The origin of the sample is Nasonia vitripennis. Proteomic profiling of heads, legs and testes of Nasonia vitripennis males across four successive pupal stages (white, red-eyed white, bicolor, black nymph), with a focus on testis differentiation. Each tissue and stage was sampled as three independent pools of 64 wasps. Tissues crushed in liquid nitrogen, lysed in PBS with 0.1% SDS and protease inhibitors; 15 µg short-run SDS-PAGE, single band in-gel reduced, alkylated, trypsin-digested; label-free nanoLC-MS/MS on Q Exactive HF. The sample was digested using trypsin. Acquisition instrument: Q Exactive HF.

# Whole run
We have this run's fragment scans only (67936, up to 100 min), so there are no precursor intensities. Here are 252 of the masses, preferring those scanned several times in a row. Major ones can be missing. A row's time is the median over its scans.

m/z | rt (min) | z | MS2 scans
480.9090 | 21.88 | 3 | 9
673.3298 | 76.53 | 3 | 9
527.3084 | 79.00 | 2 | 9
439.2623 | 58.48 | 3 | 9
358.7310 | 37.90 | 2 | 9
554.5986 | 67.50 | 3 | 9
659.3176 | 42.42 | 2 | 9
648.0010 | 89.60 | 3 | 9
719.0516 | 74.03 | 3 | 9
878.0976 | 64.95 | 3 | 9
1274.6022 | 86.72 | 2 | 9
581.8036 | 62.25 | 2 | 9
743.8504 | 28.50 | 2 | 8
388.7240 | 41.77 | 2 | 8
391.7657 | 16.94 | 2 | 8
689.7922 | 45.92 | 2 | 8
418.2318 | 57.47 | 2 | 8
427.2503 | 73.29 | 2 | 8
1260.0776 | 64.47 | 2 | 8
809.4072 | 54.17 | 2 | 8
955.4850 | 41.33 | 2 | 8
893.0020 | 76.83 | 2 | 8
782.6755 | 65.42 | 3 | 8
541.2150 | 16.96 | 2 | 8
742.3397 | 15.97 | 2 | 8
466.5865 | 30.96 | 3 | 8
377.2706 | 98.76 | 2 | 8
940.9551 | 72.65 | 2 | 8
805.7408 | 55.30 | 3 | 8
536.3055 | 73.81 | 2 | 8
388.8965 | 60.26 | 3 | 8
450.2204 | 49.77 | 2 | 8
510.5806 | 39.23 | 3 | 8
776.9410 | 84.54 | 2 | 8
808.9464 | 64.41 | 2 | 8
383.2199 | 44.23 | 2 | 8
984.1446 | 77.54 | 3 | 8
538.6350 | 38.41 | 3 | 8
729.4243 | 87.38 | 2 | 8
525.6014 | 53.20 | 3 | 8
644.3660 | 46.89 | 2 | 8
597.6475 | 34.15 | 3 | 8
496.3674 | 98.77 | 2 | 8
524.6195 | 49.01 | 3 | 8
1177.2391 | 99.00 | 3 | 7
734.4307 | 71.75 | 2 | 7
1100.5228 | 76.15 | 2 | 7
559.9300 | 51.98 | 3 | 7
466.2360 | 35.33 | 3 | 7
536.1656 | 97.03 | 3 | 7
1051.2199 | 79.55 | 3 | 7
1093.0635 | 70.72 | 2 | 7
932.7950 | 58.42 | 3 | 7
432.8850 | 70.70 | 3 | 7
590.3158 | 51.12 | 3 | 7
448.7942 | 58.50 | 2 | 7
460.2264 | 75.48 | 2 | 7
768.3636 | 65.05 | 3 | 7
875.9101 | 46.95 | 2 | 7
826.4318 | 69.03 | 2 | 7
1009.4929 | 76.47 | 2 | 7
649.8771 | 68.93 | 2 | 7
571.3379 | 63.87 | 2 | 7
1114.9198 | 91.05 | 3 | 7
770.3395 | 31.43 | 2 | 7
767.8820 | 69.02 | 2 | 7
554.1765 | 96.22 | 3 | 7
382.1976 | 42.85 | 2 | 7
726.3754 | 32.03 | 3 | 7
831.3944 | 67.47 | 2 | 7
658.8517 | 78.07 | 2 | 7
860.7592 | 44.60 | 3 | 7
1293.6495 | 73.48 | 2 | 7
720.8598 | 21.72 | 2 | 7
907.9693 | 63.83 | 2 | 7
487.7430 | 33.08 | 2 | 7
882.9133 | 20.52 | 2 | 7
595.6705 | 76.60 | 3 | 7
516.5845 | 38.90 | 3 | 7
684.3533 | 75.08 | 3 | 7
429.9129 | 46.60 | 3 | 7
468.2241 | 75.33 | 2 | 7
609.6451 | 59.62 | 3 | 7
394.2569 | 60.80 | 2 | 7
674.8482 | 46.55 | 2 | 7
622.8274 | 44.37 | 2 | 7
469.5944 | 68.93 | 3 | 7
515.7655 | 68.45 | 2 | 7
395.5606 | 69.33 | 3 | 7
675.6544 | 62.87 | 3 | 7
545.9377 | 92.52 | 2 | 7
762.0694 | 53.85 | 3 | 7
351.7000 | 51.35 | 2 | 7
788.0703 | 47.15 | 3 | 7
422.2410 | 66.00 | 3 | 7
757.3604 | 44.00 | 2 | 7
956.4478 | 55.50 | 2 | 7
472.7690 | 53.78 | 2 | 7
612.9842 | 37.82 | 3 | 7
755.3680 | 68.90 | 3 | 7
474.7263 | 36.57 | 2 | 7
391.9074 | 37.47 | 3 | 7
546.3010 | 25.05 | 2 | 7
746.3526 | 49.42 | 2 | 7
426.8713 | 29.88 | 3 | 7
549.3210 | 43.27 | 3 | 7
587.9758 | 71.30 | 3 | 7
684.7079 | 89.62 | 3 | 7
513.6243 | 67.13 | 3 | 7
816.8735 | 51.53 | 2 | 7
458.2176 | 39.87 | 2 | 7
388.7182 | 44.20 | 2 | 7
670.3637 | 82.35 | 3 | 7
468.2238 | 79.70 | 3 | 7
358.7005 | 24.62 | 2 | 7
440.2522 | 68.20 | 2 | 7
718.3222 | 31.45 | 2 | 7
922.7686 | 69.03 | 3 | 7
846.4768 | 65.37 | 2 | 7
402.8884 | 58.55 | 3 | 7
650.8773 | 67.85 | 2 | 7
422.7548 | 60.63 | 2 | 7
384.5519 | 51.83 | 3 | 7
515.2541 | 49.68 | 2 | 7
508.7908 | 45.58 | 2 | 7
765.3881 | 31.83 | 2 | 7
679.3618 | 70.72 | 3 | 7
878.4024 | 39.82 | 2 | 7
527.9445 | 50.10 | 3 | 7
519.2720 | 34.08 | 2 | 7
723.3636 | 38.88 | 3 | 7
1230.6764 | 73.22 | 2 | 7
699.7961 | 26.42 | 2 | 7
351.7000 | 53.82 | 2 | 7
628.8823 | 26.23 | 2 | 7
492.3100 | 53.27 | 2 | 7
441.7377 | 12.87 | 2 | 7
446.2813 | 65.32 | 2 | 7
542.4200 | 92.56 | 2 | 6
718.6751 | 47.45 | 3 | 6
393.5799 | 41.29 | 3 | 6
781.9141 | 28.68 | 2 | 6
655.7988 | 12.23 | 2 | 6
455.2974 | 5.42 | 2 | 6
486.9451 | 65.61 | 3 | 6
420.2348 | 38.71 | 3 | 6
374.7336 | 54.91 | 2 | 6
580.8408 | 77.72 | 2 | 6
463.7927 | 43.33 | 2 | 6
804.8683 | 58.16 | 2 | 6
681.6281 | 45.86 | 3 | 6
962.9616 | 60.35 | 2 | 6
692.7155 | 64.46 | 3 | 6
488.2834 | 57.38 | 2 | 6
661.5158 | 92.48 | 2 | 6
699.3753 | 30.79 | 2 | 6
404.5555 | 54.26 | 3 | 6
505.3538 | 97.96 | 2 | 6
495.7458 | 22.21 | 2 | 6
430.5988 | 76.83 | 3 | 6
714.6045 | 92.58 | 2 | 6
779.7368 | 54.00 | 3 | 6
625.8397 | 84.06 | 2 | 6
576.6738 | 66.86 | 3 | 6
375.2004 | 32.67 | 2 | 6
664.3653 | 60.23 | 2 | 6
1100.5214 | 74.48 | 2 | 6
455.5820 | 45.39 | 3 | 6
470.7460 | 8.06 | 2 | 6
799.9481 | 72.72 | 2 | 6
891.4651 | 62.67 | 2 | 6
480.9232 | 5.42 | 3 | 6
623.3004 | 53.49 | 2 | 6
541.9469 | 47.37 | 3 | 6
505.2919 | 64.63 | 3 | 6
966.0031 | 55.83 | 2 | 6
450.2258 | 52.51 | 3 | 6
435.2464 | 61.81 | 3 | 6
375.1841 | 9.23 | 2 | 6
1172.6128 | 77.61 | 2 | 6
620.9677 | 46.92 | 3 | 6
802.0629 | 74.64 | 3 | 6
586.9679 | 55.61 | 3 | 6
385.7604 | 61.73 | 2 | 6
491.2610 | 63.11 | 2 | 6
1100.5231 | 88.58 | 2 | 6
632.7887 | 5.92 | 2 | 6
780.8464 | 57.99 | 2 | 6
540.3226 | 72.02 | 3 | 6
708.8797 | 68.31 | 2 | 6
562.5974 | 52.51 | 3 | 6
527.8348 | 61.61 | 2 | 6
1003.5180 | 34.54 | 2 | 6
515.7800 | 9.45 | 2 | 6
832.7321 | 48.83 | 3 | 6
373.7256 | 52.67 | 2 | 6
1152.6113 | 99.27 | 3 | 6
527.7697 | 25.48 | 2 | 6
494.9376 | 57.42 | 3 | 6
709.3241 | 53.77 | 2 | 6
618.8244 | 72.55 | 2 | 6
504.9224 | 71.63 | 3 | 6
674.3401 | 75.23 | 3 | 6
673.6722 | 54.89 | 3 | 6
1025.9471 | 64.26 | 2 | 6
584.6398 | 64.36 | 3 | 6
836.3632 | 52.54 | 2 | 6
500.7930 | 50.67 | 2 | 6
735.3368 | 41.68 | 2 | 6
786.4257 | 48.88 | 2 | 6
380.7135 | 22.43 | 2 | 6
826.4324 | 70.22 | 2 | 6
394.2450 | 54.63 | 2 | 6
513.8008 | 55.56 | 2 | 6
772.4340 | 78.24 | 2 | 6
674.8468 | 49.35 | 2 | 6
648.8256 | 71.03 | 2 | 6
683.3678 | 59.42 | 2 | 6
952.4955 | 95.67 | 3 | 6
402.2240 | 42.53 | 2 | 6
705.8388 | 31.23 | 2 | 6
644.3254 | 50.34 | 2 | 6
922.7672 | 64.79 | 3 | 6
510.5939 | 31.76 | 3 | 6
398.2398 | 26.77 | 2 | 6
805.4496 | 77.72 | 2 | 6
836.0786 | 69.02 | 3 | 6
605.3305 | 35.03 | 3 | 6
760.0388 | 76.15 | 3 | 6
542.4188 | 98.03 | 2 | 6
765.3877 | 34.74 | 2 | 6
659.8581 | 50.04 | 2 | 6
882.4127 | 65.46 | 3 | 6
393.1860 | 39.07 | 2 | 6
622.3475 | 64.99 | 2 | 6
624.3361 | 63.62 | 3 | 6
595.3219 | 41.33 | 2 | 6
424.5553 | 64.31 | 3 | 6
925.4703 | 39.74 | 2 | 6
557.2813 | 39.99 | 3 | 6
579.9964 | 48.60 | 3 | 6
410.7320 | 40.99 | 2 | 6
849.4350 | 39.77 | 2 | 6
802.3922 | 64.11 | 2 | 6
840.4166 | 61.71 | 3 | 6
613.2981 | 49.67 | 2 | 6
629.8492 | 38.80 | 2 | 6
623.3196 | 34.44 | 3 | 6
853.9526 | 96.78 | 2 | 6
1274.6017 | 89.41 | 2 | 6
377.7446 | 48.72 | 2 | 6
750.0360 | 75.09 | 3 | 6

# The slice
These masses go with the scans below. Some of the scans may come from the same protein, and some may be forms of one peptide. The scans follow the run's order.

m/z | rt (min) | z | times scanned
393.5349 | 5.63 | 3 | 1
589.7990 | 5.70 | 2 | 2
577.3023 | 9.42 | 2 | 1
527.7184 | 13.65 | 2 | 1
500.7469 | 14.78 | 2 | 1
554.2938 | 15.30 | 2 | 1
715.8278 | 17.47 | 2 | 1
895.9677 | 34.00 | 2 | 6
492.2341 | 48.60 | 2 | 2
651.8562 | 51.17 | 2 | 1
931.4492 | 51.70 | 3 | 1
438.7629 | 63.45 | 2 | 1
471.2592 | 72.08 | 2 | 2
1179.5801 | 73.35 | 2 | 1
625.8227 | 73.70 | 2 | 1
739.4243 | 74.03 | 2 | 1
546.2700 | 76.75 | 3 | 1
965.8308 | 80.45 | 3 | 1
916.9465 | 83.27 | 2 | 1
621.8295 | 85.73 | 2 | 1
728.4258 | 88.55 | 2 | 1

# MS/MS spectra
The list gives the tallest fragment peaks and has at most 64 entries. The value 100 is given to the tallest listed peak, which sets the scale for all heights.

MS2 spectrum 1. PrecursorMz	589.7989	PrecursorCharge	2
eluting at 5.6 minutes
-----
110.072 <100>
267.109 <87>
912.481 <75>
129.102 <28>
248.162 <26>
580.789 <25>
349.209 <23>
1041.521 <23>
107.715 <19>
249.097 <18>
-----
Peptide call: HEGHQLQTTK (confidence 0.90)
Source protein: thioredoxin-dependent peroxiredoxin (A0A7M7Q851)
Explained peaks:
110.072 imm H
129.102 y1-H2O+
248.162 y2+
249.097 b2-H2O+
267.109 b2+
349.209 y3+
580.789 precursor-H2O++
912.481 y8+
1041.521 y9+

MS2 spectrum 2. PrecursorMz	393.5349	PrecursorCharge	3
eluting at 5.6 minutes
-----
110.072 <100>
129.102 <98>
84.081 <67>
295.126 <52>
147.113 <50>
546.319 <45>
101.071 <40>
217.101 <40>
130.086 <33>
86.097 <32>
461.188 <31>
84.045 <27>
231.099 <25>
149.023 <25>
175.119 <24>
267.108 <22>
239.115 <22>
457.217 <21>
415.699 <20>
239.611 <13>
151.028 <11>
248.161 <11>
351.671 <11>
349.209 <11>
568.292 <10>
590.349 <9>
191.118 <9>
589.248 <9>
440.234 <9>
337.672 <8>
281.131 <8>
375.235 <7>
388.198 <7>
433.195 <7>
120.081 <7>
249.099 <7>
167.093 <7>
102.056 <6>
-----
Same neutral mass as scan 1, in a different charge state and at about the same time. Shared peaks include scan 1's b2+, y2+ and y3+.
Peptide call: HEGHQLQTTK (confidence 0.99)
Source protein: thioredoxin-dependent peroxiredoxin (A0A7M7Q851)
Explained peaks:
84.045 imm E-H2O
84.081 imm K-NH3
86.097 imm L/I
101.071 imm Q
102.056 imm E
110.072 imm H
129.102 y1-H2O+
130.086 y1-NH3+
147.113 y1+
231.099 b4++
239.115 a2+
248.161 y2+
249.099 b2-H2O+
267.108 b2+
295.126 b5++
349.209 y3+
351.671 b6++
415.699 b7++
433.195 a4+
457.217 b8-H2O++
461.188 b4+
589.248 b5+
590.349 y5+

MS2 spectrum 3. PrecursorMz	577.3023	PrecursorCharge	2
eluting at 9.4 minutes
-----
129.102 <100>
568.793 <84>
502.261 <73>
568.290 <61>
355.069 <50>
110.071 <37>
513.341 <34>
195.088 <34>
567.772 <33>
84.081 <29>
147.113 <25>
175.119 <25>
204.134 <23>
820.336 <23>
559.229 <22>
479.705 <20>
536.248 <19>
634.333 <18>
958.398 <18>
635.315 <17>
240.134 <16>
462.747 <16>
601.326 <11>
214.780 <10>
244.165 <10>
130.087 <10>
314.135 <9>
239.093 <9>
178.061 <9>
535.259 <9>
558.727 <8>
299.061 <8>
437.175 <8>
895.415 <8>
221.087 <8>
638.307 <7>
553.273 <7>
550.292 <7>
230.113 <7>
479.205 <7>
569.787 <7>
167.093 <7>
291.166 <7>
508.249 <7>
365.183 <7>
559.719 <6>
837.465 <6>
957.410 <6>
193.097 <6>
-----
Peptide call: QTSHVVPNSGK (confidence 0.99)
Source protein: DhaK domain-containing protein (100123073, A0A7M7H8B0)
Explained peaks:
84.081 imm K-NH3
110.071 imm H
129.102 y1-H2O+
130.087 y1-NH3+
147.113 y1+
204.134 y2+
230.113 b2+
291.166 y3+
437.175 b4-NH3+
462.747 y9++
502.261 y5+
535.259 b5-H2O+
536.248 b5-NH3+
553.273 b5+
568.793 precursor-NH3++
601.326 y6+
634.333 b6-H2O+
635.315 b6-NH3+
837.465 y8+

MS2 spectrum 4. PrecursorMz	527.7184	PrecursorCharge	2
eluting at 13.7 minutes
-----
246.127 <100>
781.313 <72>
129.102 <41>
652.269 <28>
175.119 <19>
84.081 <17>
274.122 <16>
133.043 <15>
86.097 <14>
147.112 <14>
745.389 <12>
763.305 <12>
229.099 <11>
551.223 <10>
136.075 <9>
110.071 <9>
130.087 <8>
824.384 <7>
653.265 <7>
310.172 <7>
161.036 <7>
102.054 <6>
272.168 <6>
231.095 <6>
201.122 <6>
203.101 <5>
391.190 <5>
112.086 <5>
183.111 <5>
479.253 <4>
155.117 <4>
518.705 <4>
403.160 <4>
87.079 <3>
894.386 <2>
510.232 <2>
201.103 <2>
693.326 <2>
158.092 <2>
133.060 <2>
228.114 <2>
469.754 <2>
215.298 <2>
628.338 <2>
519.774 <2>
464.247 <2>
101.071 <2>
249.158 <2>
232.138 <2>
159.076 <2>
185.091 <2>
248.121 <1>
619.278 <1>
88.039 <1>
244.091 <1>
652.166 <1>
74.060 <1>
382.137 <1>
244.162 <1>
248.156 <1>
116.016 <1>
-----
Peptide call: C[+57.0215]IETC[+57.0215]SER (confidence 0.99)
Source protein: Phosphoglycolate phosphatase (A0A7M7QUS3)
Explained peaks:
74.060 imm T
86.097 imm L/I
102.054 imm E
112.086 imm R-NH3
133.043 a1+
158.092 y1-NH3+
175.119 y1+
203.101 ET-CO internal
231.095 ET internal
246.127 a2+
274.122 b2+
391.190 y3+
403.160 b3+
518.705 precursor-H2O++
551.223 y4+
652.269 y5+
763.305 y6-H2O+
781.313 y6+
894.386 y7+

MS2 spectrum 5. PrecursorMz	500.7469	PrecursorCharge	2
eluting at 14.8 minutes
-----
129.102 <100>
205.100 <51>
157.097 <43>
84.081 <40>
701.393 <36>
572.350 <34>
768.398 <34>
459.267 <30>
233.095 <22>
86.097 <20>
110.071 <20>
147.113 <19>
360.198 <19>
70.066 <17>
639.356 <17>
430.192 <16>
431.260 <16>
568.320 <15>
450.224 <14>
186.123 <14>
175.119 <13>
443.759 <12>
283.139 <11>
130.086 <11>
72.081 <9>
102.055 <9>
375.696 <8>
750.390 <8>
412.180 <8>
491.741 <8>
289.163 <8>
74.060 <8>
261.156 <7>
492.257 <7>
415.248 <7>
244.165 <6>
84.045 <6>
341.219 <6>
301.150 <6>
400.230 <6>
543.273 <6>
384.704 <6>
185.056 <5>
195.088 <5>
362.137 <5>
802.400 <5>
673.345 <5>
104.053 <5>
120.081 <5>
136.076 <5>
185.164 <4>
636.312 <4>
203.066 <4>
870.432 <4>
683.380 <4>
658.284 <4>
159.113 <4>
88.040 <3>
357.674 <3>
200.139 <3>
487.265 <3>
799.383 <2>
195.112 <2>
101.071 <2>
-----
Peptide call: TMEAHGLGGK (confidence 0.99)
Source protein: 3-hydroxyisobutyrate dehydrogenase (A0A7M7QHM4)
Explained peaks:
74.060 a1+
84.045 imm E-H2O
84.081 imm K-NH3
86.097 imm L/I
102.055 imm E
104.053 imm M
110.071 imm H
129.102 y1-H2O+
130.086 y1-NH3+
147.113 y1+
186.123 y2-H2O+
205.100 a2+
233.095 b2+
261.156 y3+
362.137 b3+
375.696 y8-H2O++
384.704 y8++
431.260 y5+
450.224 y9++
491.741 precursor-H2O++
568.320 y6+
639.356 y7+
750.390 y8-H2O+
768.398 y8+
Probable co-eluting peptide: DGKEIVAGGR (2+, m/z 501.27): y1+ 175.119, y3+ 289.163, b3+ 301.150, y4+ 360.198, b4+ 430.192, y5+ 459.267, b5+ 543.273, y6+ 572.350, y7+ 701.393

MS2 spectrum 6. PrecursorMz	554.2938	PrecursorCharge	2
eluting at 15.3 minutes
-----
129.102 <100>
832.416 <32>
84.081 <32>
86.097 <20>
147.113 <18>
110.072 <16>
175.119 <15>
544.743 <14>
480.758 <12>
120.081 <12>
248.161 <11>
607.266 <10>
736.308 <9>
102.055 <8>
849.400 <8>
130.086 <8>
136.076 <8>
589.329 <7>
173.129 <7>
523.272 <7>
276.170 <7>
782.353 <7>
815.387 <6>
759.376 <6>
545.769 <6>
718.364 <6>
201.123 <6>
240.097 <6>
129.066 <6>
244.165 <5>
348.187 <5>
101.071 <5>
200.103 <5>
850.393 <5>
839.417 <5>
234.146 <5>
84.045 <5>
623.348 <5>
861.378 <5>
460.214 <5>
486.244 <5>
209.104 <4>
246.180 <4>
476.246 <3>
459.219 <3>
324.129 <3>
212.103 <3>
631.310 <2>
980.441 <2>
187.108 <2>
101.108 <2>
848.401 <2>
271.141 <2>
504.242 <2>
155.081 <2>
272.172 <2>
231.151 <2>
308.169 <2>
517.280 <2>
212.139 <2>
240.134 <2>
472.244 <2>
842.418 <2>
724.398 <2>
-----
Peptide call: FKNELQNSK (confidence 0.99)
Source protein: SRP54-type proteins GTP-binding domain-containing protein (A0A7M7HHA1)
Explained peaks:
84.045 imm E-H2O
84.081 imm K-NH3
86.097 imm L/I
101.071 imm Q
101.108 imm K
102.055 imm E
120.081 imm F
129.102 y1-H2O+
130.086 y1-NH3+
147.113 y1+
234.146 y2+
276.170 b2+
348.187 y3+
459.219 y4-NH3+
476.246 y4+
480.758 y8++
589.329 y5+
815.387 y7-NH3+
832.416 y7+
Probable co-eluting peptide: AGAADTPEHLK (2+, m/z 555.28): b2+ 129.066, b3+ 200.103, b4+ 271.141, y5+ 623.348, y6+ 724.398

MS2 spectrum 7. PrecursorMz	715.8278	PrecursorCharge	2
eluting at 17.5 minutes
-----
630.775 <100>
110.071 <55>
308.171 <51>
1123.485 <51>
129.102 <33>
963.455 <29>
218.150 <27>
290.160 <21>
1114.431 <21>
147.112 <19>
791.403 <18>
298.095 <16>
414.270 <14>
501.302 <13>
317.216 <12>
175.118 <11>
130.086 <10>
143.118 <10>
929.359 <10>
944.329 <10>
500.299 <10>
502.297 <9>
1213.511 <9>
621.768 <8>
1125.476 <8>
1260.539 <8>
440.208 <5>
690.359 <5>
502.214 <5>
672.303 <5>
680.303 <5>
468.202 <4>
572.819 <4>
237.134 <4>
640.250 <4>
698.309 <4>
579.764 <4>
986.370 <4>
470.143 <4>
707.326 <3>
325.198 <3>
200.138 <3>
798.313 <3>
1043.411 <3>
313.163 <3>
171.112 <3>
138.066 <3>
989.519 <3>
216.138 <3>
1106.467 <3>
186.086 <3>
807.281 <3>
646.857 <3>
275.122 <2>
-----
Peptide call: AVHC[+57.0215]GDTGMGQVAK (confidence 0.99)
Source protein: 3-hydroxyisobutyrate dehydrogenase (A0A7M7QHM4)
Explained peaks:
110.071 imm H
129.102 y1-H2O+
130.086 y1-NH3+
143.118 a2+
147.112 y1+
171.112 b2+
186.086 GQ internal
200.138 y2-H2O+
218.150 y2+
237.134 VH internal
290.160 b3-H2O+
298.095 HC[+57.0215] internal
308.171 b3+
317.216 y3+
440.208 a4+
468.202 b4+
470.143 HC[+57.0215]GD internal
502.297 y5+
621.768 y12-H2O++
630.775 y12++
640.250 b6+
680.303 y13++
690.359 y7+
791.403 y8+
798.313 b8+
929.359 b9+
963.455 y10+
986.370 b10+
1106.467 y11-NH3+
1114.431 b11+
1123.485 y11+
1213.511 b12+
1260.539 y12+

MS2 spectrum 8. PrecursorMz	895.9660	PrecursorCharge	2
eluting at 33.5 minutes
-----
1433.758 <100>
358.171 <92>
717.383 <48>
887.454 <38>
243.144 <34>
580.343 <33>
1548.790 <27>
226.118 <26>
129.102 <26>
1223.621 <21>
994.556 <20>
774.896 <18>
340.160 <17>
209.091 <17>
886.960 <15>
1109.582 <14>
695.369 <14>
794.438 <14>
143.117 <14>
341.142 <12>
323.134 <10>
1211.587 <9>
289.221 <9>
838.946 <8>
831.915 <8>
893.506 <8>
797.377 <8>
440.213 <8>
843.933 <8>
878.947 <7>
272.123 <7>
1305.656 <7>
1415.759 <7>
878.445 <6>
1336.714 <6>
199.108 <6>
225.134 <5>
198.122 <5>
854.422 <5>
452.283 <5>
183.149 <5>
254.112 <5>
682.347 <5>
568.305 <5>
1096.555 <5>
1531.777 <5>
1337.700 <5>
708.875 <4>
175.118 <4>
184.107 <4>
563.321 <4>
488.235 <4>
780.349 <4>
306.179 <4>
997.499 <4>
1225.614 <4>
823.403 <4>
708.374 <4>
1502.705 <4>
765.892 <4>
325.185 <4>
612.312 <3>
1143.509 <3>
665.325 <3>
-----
Peptide call: no confident match

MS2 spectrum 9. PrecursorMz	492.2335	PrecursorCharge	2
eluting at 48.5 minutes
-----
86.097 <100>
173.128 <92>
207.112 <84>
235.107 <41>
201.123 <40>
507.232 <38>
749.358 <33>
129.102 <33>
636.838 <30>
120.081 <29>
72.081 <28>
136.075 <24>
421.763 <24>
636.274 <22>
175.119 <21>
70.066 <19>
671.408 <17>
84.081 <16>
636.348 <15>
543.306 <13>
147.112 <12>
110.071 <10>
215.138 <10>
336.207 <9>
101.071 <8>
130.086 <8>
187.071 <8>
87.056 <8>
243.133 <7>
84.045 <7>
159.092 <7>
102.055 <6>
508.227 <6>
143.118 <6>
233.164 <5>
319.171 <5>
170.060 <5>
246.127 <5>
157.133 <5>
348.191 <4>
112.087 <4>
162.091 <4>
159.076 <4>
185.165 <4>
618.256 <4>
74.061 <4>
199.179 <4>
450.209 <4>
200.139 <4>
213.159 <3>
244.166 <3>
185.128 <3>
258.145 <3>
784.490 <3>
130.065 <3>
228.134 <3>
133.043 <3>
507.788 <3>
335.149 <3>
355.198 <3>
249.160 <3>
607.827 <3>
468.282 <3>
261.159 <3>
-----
Peptide call: SFLEGMGSR (confidence 0.99)
Source protein: 3-hydroxyisobutyrate dehydrogenase (A0A7M7QHM4)
Explained peaks:
84.045 imm E-H2O
86.097 imm L/I
102.055 imm E
112.087 imm R-NH3
120.081 imm F
159.076 EG-CO internal
175.119 y1+
187.071 EG internal
207.112 a2+
215.138 LE-CO internal
233.164 FL-CO internal
235.107 b2+
243.133 LE internal
261.159 FL internal
319.171 y3+
348.191 b3+
450.209 y4+
507.232 y5+
636.274 y6+
749.358 y7+

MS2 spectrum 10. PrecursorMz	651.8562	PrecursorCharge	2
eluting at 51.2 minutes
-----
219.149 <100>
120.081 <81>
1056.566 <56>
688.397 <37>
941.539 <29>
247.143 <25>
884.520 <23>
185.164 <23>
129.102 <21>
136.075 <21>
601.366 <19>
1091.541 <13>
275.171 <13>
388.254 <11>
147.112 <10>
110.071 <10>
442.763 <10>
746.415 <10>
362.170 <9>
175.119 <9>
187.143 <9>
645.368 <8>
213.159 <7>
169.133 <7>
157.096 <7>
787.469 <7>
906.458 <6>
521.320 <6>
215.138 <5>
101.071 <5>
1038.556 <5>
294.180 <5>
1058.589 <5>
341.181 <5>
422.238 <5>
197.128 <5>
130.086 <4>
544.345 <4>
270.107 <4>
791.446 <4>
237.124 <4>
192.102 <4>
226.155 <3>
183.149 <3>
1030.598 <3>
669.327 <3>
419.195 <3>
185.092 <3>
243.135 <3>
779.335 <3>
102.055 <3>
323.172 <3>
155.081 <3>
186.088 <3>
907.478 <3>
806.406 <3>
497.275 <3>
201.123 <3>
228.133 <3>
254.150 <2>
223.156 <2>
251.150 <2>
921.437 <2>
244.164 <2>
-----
Peptide call: FVDGPVSGGVIGAK (confidence 0.99)
Source protein: 3-hydroxyisobutyrate dehydrogenase (A0A7M7QHM4)
Explained peaks:
120.081 imm F
129.102 y1-H2O+
130.086 y1-NH3+
147.112 y1+
155.081 GP internal
157.096 GV internal
169.133 PV-CO internal
185.164 VI-CO internal
197.128 PV internal
201.123 y2-NH3+
213.159 VI internal
219.149 a2+
247.143 b2+
254.150 GPV internal
270.107 DGP internal
275.171 y3+
341.181 GPVS internal
362.170 b3+
388.254 y4+
419.195 b4+
442.763 y10++
544.345 y6+
601.366 y7+
688.397 y8+
787.469 y9+
884.520 y10+
941.539 y11+
1038.556 y12-H2O+
1056.566 y12+

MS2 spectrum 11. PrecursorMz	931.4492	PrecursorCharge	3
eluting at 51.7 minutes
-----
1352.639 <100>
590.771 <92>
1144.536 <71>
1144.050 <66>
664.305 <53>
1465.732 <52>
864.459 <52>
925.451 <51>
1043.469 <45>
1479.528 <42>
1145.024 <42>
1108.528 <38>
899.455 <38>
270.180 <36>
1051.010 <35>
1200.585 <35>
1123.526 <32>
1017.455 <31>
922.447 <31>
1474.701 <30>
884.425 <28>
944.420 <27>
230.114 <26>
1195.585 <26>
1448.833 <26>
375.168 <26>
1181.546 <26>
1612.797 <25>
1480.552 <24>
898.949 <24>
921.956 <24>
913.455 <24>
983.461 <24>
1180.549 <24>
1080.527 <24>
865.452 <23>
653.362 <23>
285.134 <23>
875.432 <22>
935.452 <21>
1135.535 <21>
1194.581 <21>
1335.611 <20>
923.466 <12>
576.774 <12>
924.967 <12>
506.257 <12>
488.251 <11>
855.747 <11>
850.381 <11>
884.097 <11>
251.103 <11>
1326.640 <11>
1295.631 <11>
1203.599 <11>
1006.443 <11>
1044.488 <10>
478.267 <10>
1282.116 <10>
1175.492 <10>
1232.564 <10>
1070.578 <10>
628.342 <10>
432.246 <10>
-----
Peptide call: AASYLADHDVHFIGTNTDERFPTSK (confidence 0.99)
Source protein: Phosphoglycolate phosphatase (A0A7M7QUS3)
Explained peaks:
230.114 b3+
251.103 SY internal
285.134 HF internal
375.168 b4-H2O+
432.246 y4+
478.267 a5+
488.251 b5-H2O+
506.257 b5+
590.771 b11++
664.305 b12++
864.459 y7+
875.432 y15++
884.097 y23+++
884.425 y23+++ 13C
924.967 y16++
925.451 precursor-H2O+++
944.420 b9+
1043.469 b10+
1051.010 y18++
1080.527 y9+
1108.528 y19++
1135.535 y20-NH3++
1144.050 y20++
1180.549 b11+
1181.546 b11+ 13C
1194.581 y10+
1195.585 y10+ 13C
1200.585 y21++
1282.116 y22++
1295.631 y11+
1335.611 y12-NH3+
1352.639 y12+
1465.732 y13+
1612.797 y14+

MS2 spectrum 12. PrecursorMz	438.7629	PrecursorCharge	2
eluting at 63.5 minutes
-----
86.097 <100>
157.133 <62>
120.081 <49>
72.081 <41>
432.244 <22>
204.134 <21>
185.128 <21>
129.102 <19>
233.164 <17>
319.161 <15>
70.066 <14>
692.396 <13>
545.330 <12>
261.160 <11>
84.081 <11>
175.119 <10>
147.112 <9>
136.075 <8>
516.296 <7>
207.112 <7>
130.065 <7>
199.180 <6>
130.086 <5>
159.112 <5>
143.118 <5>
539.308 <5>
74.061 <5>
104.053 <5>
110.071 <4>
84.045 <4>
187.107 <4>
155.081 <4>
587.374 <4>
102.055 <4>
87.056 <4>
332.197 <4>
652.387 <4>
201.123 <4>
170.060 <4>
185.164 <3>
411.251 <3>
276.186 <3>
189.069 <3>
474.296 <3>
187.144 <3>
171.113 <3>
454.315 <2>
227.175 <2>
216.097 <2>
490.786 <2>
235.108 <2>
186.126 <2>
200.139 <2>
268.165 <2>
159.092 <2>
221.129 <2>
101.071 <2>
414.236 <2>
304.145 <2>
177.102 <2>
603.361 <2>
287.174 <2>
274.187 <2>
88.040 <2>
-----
Peptide call: ALFIIDGK (confidence 0.99)
Source protein: thioredoxin-dependent peroxiredoxin (A0A7M7Q851)
Explained peaks:
84.081 imm K-NH3
86.097 imm L/I
88.040 imm D
120.081 imm F
129.102 y1-H2O+
130.086 y1-NH3+
147.112 y1+
157.133 a2+
185.128 b2+
187.107 y2-NH3+
199.180 II-CO internal
204.134 y2+
227.175 II internal
233.164 LF-CO internal
261.160 LF internal
319.161 y3+
332.197 b3+
414.236 y4-H2O+
432.244 y4+
545.330 y5+
692.396 y6+

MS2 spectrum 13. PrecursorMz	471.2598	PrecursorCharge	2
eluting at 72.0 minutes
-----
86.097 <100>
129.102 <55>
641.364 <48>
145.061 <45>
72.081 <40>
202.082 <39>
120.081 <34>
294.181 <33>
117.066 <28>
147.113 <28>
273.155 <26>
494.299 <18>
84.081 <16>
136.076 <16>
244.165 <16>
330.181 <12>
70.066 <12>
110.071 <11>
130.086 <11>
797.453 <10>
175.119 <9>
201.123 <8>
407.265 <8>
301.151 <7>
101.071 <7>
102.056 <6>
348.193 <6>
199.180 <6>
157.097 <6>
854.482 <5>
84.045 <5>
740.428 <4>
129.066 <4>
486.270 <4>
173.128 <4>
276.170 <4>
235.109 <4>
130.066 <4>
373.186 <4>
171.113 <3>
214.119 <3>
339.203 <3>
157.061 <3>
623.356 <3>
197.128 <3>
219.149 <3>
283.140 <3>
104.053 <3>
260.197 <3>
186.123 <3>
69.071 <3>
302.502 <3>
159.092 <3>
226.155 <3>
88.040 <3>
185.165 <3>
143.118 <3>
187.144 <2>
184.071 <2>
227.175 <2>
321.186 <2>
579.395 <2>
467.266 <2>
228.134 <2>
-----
Peptide call: SGGVFSIFK (confidence 0.99)
Source protein: SRP54-type proteins GTP-binding domain-containing protein (A0A7M7HHA1)
Explained peaks:
72.081 imm V
84.081 imm K-NH3
86.097 imm L/I
117.066 a2+
120.081 imm F
129.102 y1-H2O+
130.086 y1-NH3+
145.061 b2+
147.113 y1+
157.097 GV internal
173.128 SI-CO internal
184.071 b3-H2O+
201.123 SI internal
202.082 b3+
214.119 GGV internal
235.109 FS internal
273.155 a4+
276.170 y2-H2O+
283.140 b4-H2O+
294.181 y2+
301.151 b4+
321.186 y5++
330.181 FSI-H2O internal
348.193 FSI internal
407.265 y3+
494.299 y4+
623.356 y5-H2O+
641.364 y5+
740.428 y6+
797.453 y7+
854.482 y8+

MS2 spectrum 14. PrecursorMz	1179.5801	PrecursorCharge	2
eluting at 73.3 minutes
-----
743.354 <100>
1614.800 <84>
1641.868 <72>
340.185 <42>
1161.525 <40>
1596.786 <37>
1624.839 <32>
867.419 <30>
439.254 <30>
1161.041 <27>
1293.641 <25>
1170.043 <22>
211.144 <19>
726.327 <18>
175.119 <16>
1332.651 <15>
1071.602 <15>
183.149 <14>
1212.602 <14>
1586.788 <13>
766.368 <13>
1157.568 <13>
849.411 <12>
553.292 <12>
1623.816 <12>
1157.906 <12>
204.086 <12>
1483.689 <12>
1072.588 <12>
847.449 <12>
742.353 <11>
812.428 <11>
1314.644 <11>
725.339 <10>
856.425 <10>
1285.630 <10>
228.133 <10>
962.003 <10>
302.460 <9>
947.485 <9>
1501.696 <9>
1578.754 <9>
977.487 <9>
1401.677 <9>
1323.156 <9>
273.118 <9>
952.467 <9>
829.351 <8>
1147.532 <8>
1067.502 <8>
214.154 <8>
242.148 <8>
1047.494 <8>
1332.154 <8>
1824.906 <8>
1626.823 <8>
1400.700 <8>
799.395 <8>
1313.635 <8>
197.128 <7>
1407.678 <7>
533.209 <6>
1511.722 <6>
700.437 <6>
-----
Peptide call: KHEELETPTFTTSIPIEVNGD selected as M+1 (confidence 0.90)
Source protein: CLIC N-terminal domain-containing protein (100116483, A0A7M7G2X0)
Explained peaks:
340.185 PIE internal
439.254 PIEV internal
533.209 y5+
553.292 PIEVN internal
725.339 y7-H2O+
726.327 y7-NH3+
742.353 b13-H2O++
743.354 y7+
766.368 b6+
799.395 b14-NH3++
849.411 b7-H2O+
856.425 y8+
867.419 b7+
977.487 b17++
1047.494 b9-H2O+
1212.602 b10+
1285.630 a11+
1313.635 b11+
1314.644 b11+ 13C
1483.689 b13-H2O+
1501.696 b13+
1586.788 a14+
1596.786 b14-H2O+
1614.800 b14+
1824.906 b16+

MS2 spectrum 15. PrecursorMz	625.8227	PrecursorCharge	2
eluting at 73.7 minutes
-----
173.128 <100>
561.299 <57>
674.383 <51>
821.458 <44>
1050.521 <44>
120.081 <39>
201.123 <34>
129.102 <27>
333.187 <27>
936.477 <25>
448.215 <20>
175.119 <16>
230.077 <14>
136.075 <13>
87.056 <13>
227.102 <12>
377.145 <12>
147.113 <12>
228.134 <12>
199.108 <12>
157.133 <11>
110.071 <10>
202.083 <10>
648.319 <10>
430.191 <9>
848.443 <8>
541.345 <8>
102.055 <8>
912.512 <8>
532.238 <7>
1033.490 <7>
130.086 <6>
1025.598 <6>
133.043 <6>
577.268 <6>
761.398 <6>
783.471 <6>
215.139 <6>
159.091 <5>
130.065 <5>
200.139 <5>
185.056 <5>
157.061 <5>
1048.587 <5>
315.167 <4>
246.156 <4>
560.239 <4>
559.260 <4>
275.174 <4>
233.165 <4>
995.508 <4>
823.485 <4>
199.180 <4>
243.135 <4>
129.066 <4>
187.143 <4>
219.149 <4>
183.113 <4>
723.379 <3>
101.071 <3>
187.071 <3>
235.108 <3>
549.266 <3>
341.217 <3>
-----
Peptide call: SLNDFILDSAR (confidence 0.99)
Source protein: PRA1 family protein (100113540, A0A7M7G2N0)
Explained peaks:
87.056 imm N
120.081 imm F
173.128 a2+
175.119 y1+
183.113 b2-H2O+
200.139 LN-CO internal
201.123 b2+
202.083 ND-CO internal
228.134 LN internal
230.077 ND internal
246.156 y2+
315.167 b3+
333.187 y3+
377.145 NDF internal
430.191 b4+
448.215 y4+
560.239 b5-NH3+
561.299 y5+
674.383 y6+
821.458 y7+
936.477 y8+
1033.490 y9-NH3+
1050.521 y9+

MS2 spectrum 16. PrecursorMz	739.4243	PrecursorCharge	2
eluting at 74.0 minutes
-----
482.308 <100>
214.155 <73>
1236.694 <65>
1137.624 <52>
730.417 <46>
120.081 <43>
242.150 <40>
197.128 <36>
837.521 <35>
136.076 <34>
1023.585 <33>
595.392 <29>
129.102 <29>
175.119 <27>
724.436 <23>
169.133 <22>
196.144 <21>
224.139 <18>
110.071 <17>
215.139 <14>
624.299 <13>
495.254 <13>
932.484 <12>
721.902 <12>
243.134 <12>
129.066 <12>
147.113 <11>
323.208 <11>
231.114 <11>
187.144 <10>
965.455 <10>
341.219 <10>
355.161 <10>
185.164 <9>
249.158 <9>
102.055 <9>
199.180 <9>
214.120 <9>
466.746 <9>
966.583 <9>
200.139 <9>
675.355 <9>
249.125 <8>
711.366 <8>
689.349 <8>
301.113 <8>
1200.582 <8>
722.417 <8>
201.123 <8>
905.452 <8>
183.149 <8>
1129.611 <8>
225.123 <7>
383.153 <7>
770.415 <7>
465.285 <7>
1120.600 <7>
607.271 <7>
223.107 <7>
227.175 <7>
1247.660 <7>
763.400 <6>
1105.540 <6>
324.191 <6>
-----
Peptide call: QIVNGELELPPLR (confidence 0.99)
Source protein: PRA1 family protein (100113540, A0A7M7G2N0)
Explained peaks:
102.055 imm E
175.119 y1+
214.120 VN internal
214.155 a2+
215.139 EL-CO internal
224.139 b2-H2O+
225.123 b2-NH3+
242.150 b2+
243.134 EL internal
301.113 NGE internal
323.208 b3-H2O+
324.191 b3-NH3+
341.219 b3+
465.285 y4-NH3+
482.308 y4+
495.254 b5-NH3+
595.392 y5+
624.299 b6-NH3+
724.436 y6+
730.417 precursor-H2O++
837.521 y7+
1023.585 y9+
1120.600 y10-NH3+
1137.624 y10+
1236.694 y11+

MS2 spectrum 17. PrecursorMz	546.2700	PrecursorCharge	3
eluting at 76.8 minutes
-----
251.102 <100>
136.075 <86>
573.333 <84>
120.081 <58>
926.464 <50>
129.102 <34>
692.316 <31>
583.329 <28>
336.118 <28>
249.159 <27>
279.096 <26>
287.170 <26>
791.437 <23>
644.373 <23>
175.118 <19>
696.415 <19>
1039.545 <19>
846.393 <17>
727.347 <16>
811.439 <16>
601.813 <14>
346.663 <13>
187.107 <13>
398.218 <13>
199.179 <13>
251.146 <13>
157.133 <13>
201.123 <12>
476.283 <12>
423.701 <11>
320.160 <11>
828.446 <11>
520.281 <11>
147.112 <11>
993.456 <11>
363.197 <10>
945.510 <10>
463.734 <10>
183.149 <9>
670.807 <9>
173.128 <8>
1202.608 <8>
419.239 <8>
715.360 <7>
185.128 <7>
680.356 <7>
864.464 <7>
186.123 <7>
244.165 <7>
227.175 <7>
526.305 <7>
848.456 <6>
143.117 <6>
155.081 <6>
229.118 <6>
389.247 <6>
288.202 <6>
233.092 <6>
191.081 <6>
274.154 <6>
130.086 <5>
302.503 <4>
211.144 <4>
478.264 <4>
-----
Peptide call: DYGVYLDDLGHTLR (confidence 0.99)
Source protein: thioredoxin-dependent peroxiredoxin (A0A7M7Q851)
Explained peaks:
136.075 imm Y
175.118 y1+
186.123 y3-H2O++
201.123 LD-CO internal
229.118 LD internal
251.102 a2+
279.096 b2+
288.202 y2+
320.160 YGV internal
336.118 b3+
389.247 y3+
463.734 y8++
520.281 y9++
526.305 y4+
583.329 y5+
601.813 y10++
696.415 y6+
811.439 y7+
926.464 y8+
1039.545 y9+
1202.608 y10+

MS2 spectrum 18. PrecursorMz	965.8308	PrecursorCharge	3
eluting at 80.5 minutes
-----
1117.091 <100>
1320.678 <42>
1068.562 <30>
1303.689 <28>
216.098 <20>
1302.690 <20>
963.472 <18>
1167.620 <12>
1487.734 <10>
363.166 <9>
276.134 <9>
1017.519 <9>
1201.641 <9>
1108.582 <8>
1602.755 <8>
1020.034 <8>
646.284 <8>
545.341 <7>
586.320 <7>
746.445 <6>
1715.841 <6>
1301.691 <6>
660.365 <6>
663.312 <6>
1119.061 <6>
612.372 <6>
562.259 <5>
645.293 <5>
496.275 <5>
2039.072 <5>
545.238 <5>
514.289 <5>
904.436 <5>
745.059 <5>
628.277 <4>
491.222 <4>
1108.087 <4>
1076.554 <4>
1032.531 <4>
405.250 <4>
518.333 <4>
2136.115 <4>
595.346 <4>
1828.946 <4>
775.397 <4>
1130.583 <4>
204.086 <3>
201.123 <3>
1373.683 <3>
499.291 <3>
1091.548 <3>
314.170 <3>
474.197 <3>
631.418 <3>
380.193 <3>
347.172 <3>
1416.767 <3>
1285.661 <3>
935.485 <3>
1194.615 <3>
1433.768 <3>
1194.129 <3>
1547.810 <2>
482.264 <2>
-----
Peptide call: TNFQATPPPILIDNGDAILEDDKIER (confidence 0.99)
Source protein: CLIC N-terminal domain-containing protein (100116483, A0A7M7G2X0)
Explained peaks:
216.098 b2+
276.134 FQ internal
347.172 FQA internal
363.166 b3+
405.250 PPPI internal
474.197 b4-NH3+
491.222 b4+
518.333 PPPIL internal
545.238 b5-NH3+
545.341 y4+
562.259 b5+
631.418 PPPILI internal
645.293 b6-H2O+
646.284 b6-NH3+
660.365 y5+
663.312 b6+
775.397 y6+
904.436 y7+
1017.519 y8+
1020.034 y18++
1068.562 y19++
1108.087 y20-H2O++
1108.582 y20-NH3++
1117.091 y20++
1167.620 y21++
1194.129 y22-H2O++
1194.615 y22-NH3++
1201.641 y10+
1373.683 y12+
1487.734 y13+
1602.755 y14+
1715.841 y15+
1828.946 y16+
2039.072 y18+
2136.115 y19+

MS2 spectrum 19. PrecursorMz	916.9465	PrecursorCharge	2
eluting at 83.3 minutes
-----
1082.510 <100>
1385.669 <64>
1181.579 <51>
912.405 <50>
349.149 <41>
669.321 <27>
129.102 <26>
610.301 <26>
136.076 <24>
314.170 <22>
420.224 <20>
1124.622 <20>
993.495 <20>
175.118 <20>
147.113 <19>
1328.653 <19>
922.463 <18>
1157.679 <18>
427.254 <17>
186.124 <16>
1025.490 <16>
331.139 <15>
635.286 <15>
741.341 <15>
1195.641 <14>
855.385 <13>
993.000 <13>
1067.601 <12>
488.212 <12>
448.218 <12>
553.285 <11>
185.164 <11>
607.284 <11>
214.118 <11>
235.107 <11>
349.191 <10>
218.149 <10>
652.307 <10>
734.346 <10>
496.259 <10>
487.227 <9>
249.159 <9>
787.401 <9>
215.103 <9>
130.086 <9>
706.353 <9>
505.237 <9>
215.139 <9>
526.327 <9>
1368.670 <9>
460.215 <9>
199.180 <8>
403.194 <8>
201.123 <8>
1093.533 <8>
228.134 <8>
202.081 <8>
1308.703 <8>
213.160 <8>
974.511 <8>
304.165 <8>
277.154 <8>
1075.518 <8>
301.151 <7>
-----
Peptide call: FSNVGFVGLGNMGGFMAK (confidence 0.99)
Source protein: 3-hydroxyisobutyrate dehydrogenase (A0A7M7QHM4)
Explained peaks:
129.102 y1-H2O+
130.086 y1-NH3+
147.113 y1+
186.124 NV-CO internal
201.123 y2-NH3+
202.081 SN internal
214.118 NV internal
218.149 y2+
228.134 GLG internal
235.107 b2+
301.151 SNV internal
304.165 VGF internal
331.139 b3-H2O+
349.149 b3+
349.191 y3+
420.224 a4+
448.218 b4+
487.227 b5-H2O+
488.212 b5-NH3+
496.259 y4+
505.237 b5+
553.285 y5+
610.301 y6+
635.286 b6-NH3+
652.307 b6+
734.346 b7-NH3+
741.341 y7+
855.385 y8+
912.405 y9+
1025.490 y10+
1075.518 b11-NH3+
1082.510 y11+
1181.579 y12+
1328.653 y13+
1385.669 y14+

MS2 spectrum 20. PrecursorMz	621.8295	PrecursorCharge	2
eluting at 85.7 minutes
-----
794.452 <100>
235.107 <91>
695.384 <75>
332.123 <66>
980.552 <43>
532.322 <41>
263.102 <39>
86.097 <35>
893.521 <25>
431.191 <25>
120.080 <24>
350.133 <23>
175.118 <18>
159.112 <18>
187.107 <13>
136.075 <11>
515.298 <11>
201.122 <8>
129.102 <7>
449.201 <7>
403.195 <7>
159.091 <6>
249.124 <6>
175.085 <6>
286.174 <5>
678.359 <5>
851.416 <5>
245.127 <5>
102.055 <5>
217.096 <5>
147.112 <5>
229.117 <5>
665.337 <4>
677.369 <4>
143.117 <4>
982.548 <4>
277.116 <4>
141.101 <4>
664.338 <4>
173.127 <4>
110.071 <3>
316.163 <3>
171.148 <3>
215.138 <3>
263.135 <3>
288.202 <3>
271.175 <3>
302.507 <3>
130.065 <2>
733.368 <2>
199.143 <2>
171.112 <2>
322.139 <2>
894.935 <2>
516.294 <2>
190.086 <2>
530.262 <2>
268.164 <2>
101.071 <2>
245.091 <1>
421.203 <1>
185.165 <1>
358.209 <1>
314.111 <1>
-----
Peptide call: DFSVVYPFIR (confidence 0.99)
Source protein: 3-hydroxyisobutyrate dehydrogenase (A0A7M7QHM4)
Explained peaks:
86.097 imm L/I
120.080 imm F
136.075 imm Y
159.112 SV-CO internal
171.148 VV-CO internal
175.118 y1+
187.107 SV internal
199.143 VV internal
235.107 a2+
245.091 b2-H2O+
245.127 PF internal
263.102 b2+
268.164 SVV-H2O internal
271.175 y2-NH3+
286.174 SVV internal
288.202 y2+
322.139 a3+
332.123 b3-H2O+
350.133 b3+
358.209 PFI internal
421.203 a4+
431.191 b4-H2O+
449.201 b4+
515.298 y4-NH3+
530.262 b5-H2O+
532.322 y4+
678.359 y5-NH3+
695.384 y5+
794.452 y6+
893.521 y7+
980.552 y8+

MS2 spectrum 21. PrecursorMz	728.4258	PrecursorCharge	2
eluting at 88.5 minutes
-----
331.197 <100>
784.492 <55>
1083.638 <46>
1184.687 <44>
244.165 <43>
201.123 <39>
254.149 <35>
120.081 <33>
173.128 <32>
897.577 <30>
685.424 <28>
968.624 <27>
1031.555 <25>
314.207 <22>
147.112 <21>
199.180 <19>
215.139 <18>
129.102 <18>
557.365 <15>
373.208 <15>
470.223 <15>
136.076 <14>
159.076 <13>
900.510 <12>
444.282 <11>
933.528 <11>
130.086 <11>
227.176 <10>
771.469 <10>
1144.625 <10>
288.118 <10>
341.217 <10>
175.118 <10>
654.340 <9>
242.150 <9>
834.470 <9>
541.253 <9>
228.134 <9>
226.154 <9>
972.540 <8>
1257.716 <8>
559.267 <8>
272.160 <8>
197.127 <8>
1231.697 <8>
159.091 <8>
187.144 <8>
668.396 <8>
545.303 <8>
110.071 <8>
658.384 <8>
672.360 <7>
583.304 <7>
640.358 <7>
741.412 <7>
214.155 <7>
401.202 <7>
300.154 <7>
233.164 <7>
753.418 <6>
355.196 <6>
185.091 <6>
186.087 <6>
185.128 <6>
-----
Peptide call: ASLTDALVQILSPK (confidence 0.99)
Source protein: SRP54-type proteins GTP-binding domain-containing protein (A0A7M7HHA1)
Explained peaks:
129.102 y1-H2O+
130.086 y1-NH3+
147.112 y1+
159.076 b2+
185.091 SP internal
185.128 AL internal
187.144 LT-CO internal
197.127 LT-H2O internal
199.180 IL-CO internal
214.155 QI-CO internal
215.139 LT internal
226.154 y2-H2O+
227.176 IL internal
228.134 VQ internal
242.150 QI internal
244.165 y2+
254.149 b3-H2O+
272.160 b3+
288.118 TDA internal
300.154 DAL internal
331.197 y3+
341.217 LVQ internal
355.196 b4-H2O+
373.208 b4+
401.202 LTDA internal
444.282 y4+
470.223 b5-H2O+
557.365 y5+
559.267 b6+
654.340 b7-H2O+
668.396 y6-NH3+
672.360 b7+
685.424 y6+
753.418 b8-H2O+
784.492 y7+
897.577 y8+
1083.638 y10+
1184.687 y11+
Probable co-eluting peptide: TVLIMELINNVAK (2+, m/z 729.43): b2+ 201.123, b3+ 314.207, y5+ 545.303, y6+ 658.384, y7+ 771.469, y8+ 900.510, y9+ 1031.555, y11+ 1257.716

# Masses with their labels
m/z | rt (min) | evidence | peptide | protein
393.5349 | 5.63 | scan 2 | HEGHQLQTTK | thioredoxin-dependent peroxiredoxin (A0A7M7Q851)
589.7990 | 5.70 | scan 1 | HEGHQLQTTK | thioredoxin-dependent peroxiredoxin (A0A7M7Q851)
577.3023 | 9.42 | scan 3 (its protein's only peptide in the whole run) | QTSHVVPNSGK | DhaK domain-containing protein (A0A7M7H8B0) (rests on one peptide)
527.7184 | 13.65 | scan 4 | C[+57.0215]IETC[+57.0215]SER | Phosphoglycolate phosphatase (A0A7M7QUS3)
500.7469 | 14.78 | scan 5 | TMEAHGLGGK | 3-hydroxyisobutyrate dehydrogenase (A0A7M7QHM4)
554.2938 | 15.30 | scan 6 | FKNELQNSK | SRP54-type proteins GTP-binding domain-containing protein (A0A7M7HHA1)
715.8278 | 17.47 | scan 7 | AVHC[+57.0215]GDTGMGQVAK | 3-hydroxyisobutyrate dehydrogenase (A0A7M7QHM4)
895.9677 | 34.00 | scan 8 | unlabelled | -
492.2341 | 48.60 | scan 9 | SFLEGMGSR | 3-hydroxyisobutyrate dehydrogenase (A0A7M7QHM4)
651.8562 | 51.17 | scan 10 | FVDGPVSGGVIGAK | 3-hydroxyisobutyrate dehydrogenase (A0A7M7QHM4)
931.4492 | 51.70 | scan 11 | AASYLADHDVHFIGTNTDERFPTSK | Phosphoglycolate phosphatase (A0A7M7QUS3)
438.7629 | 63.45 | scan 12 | ALFIIDGK | thioredoxin-dependent peroxiredoxin (A0A7M7Q851)
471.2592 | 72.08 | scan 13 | SGGVFSIFK | SRP54-type proteins GTP-binding domain-containing protein (A0A7M7HHA1)
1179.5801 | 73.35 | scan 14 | KHEELETPTFTTSIPIEVNGD selected as M+1 | CLIC N-terminal domain-containing protein (A0A7M7G2X0)
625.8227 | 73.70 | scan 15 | SLNDFILDSAR | PRA1 family protein (A0A7M7G2N0)
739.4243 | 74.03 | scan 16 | QIVNGELELPPLR | PRA1 family protein (A0A7M7G2N0)
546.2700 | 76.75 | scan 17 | DYGVYLDDLGHTLR | thioredoxin-dependent peroxiredoxin (A0A7M7Q851)
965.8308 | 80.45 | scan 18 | TNFQATPPPILIDNGDAILEDDKIER | CLIC N-terminal domain-containing protein (A0A7M7G2X0)
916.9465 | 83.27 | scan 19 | FSNVGFVGLGNMGGFMAK | 3-hydroxyisobutyrate dehydrogenase (A0A7M7QHM4)
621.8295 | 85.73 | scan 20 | DFSVVYPFIR | 3-hydroxyisobutyrate dehydrogenase (A0A7M7QHM4)
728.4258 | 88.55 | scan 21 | ASLTDALVQILSPK | SRP54-type proteins GTP-binding domain-containing protein (A0A7M7HHA1)

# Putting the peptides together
- Scans 1, 2, 12 and 17: 3 peptides of thioredoxin-dependent peroxiredoxin (A0A7M7Q851). These scans cover residues 46-55 and 164-185 of its 253 residues.
- Scans 4 and 11: 2 peptides of Phosphoglycolate phosphatase (A0A7M7QUS3). These scans cover residues 167-191 and 204-211 of its 628 residues.
- Scans 5, 7, 9, 10, 19 and 20: 6 peptides of 3-hydroxyisobutyrate dehydrogenase (A0A7M7QHM4). These scans cover residues 24-41, 139-152, 172-194 and 297-316 of its 322 residues.
- Scans 6, 13 and 21: 3 peptides of SRP54-type proteins GTP-binding domain-containing protein (A0A7M7HHA1). These scans cover residues 94-102, 312-320 and 382-395 of its 632 residues.
- Scans 14 and 18: 2 peptides of CLIC N-terminal domain-containing protein (100116483, A0A7M7G2X0). These scans cover residues 78-103 and 246-266 of its 266 residues.
- Scans 15 and 16: 2 peptides of PRA1 family protein (100113540, A0A7M7G2N0). These scans cover residues 9-32 of its 200 residues.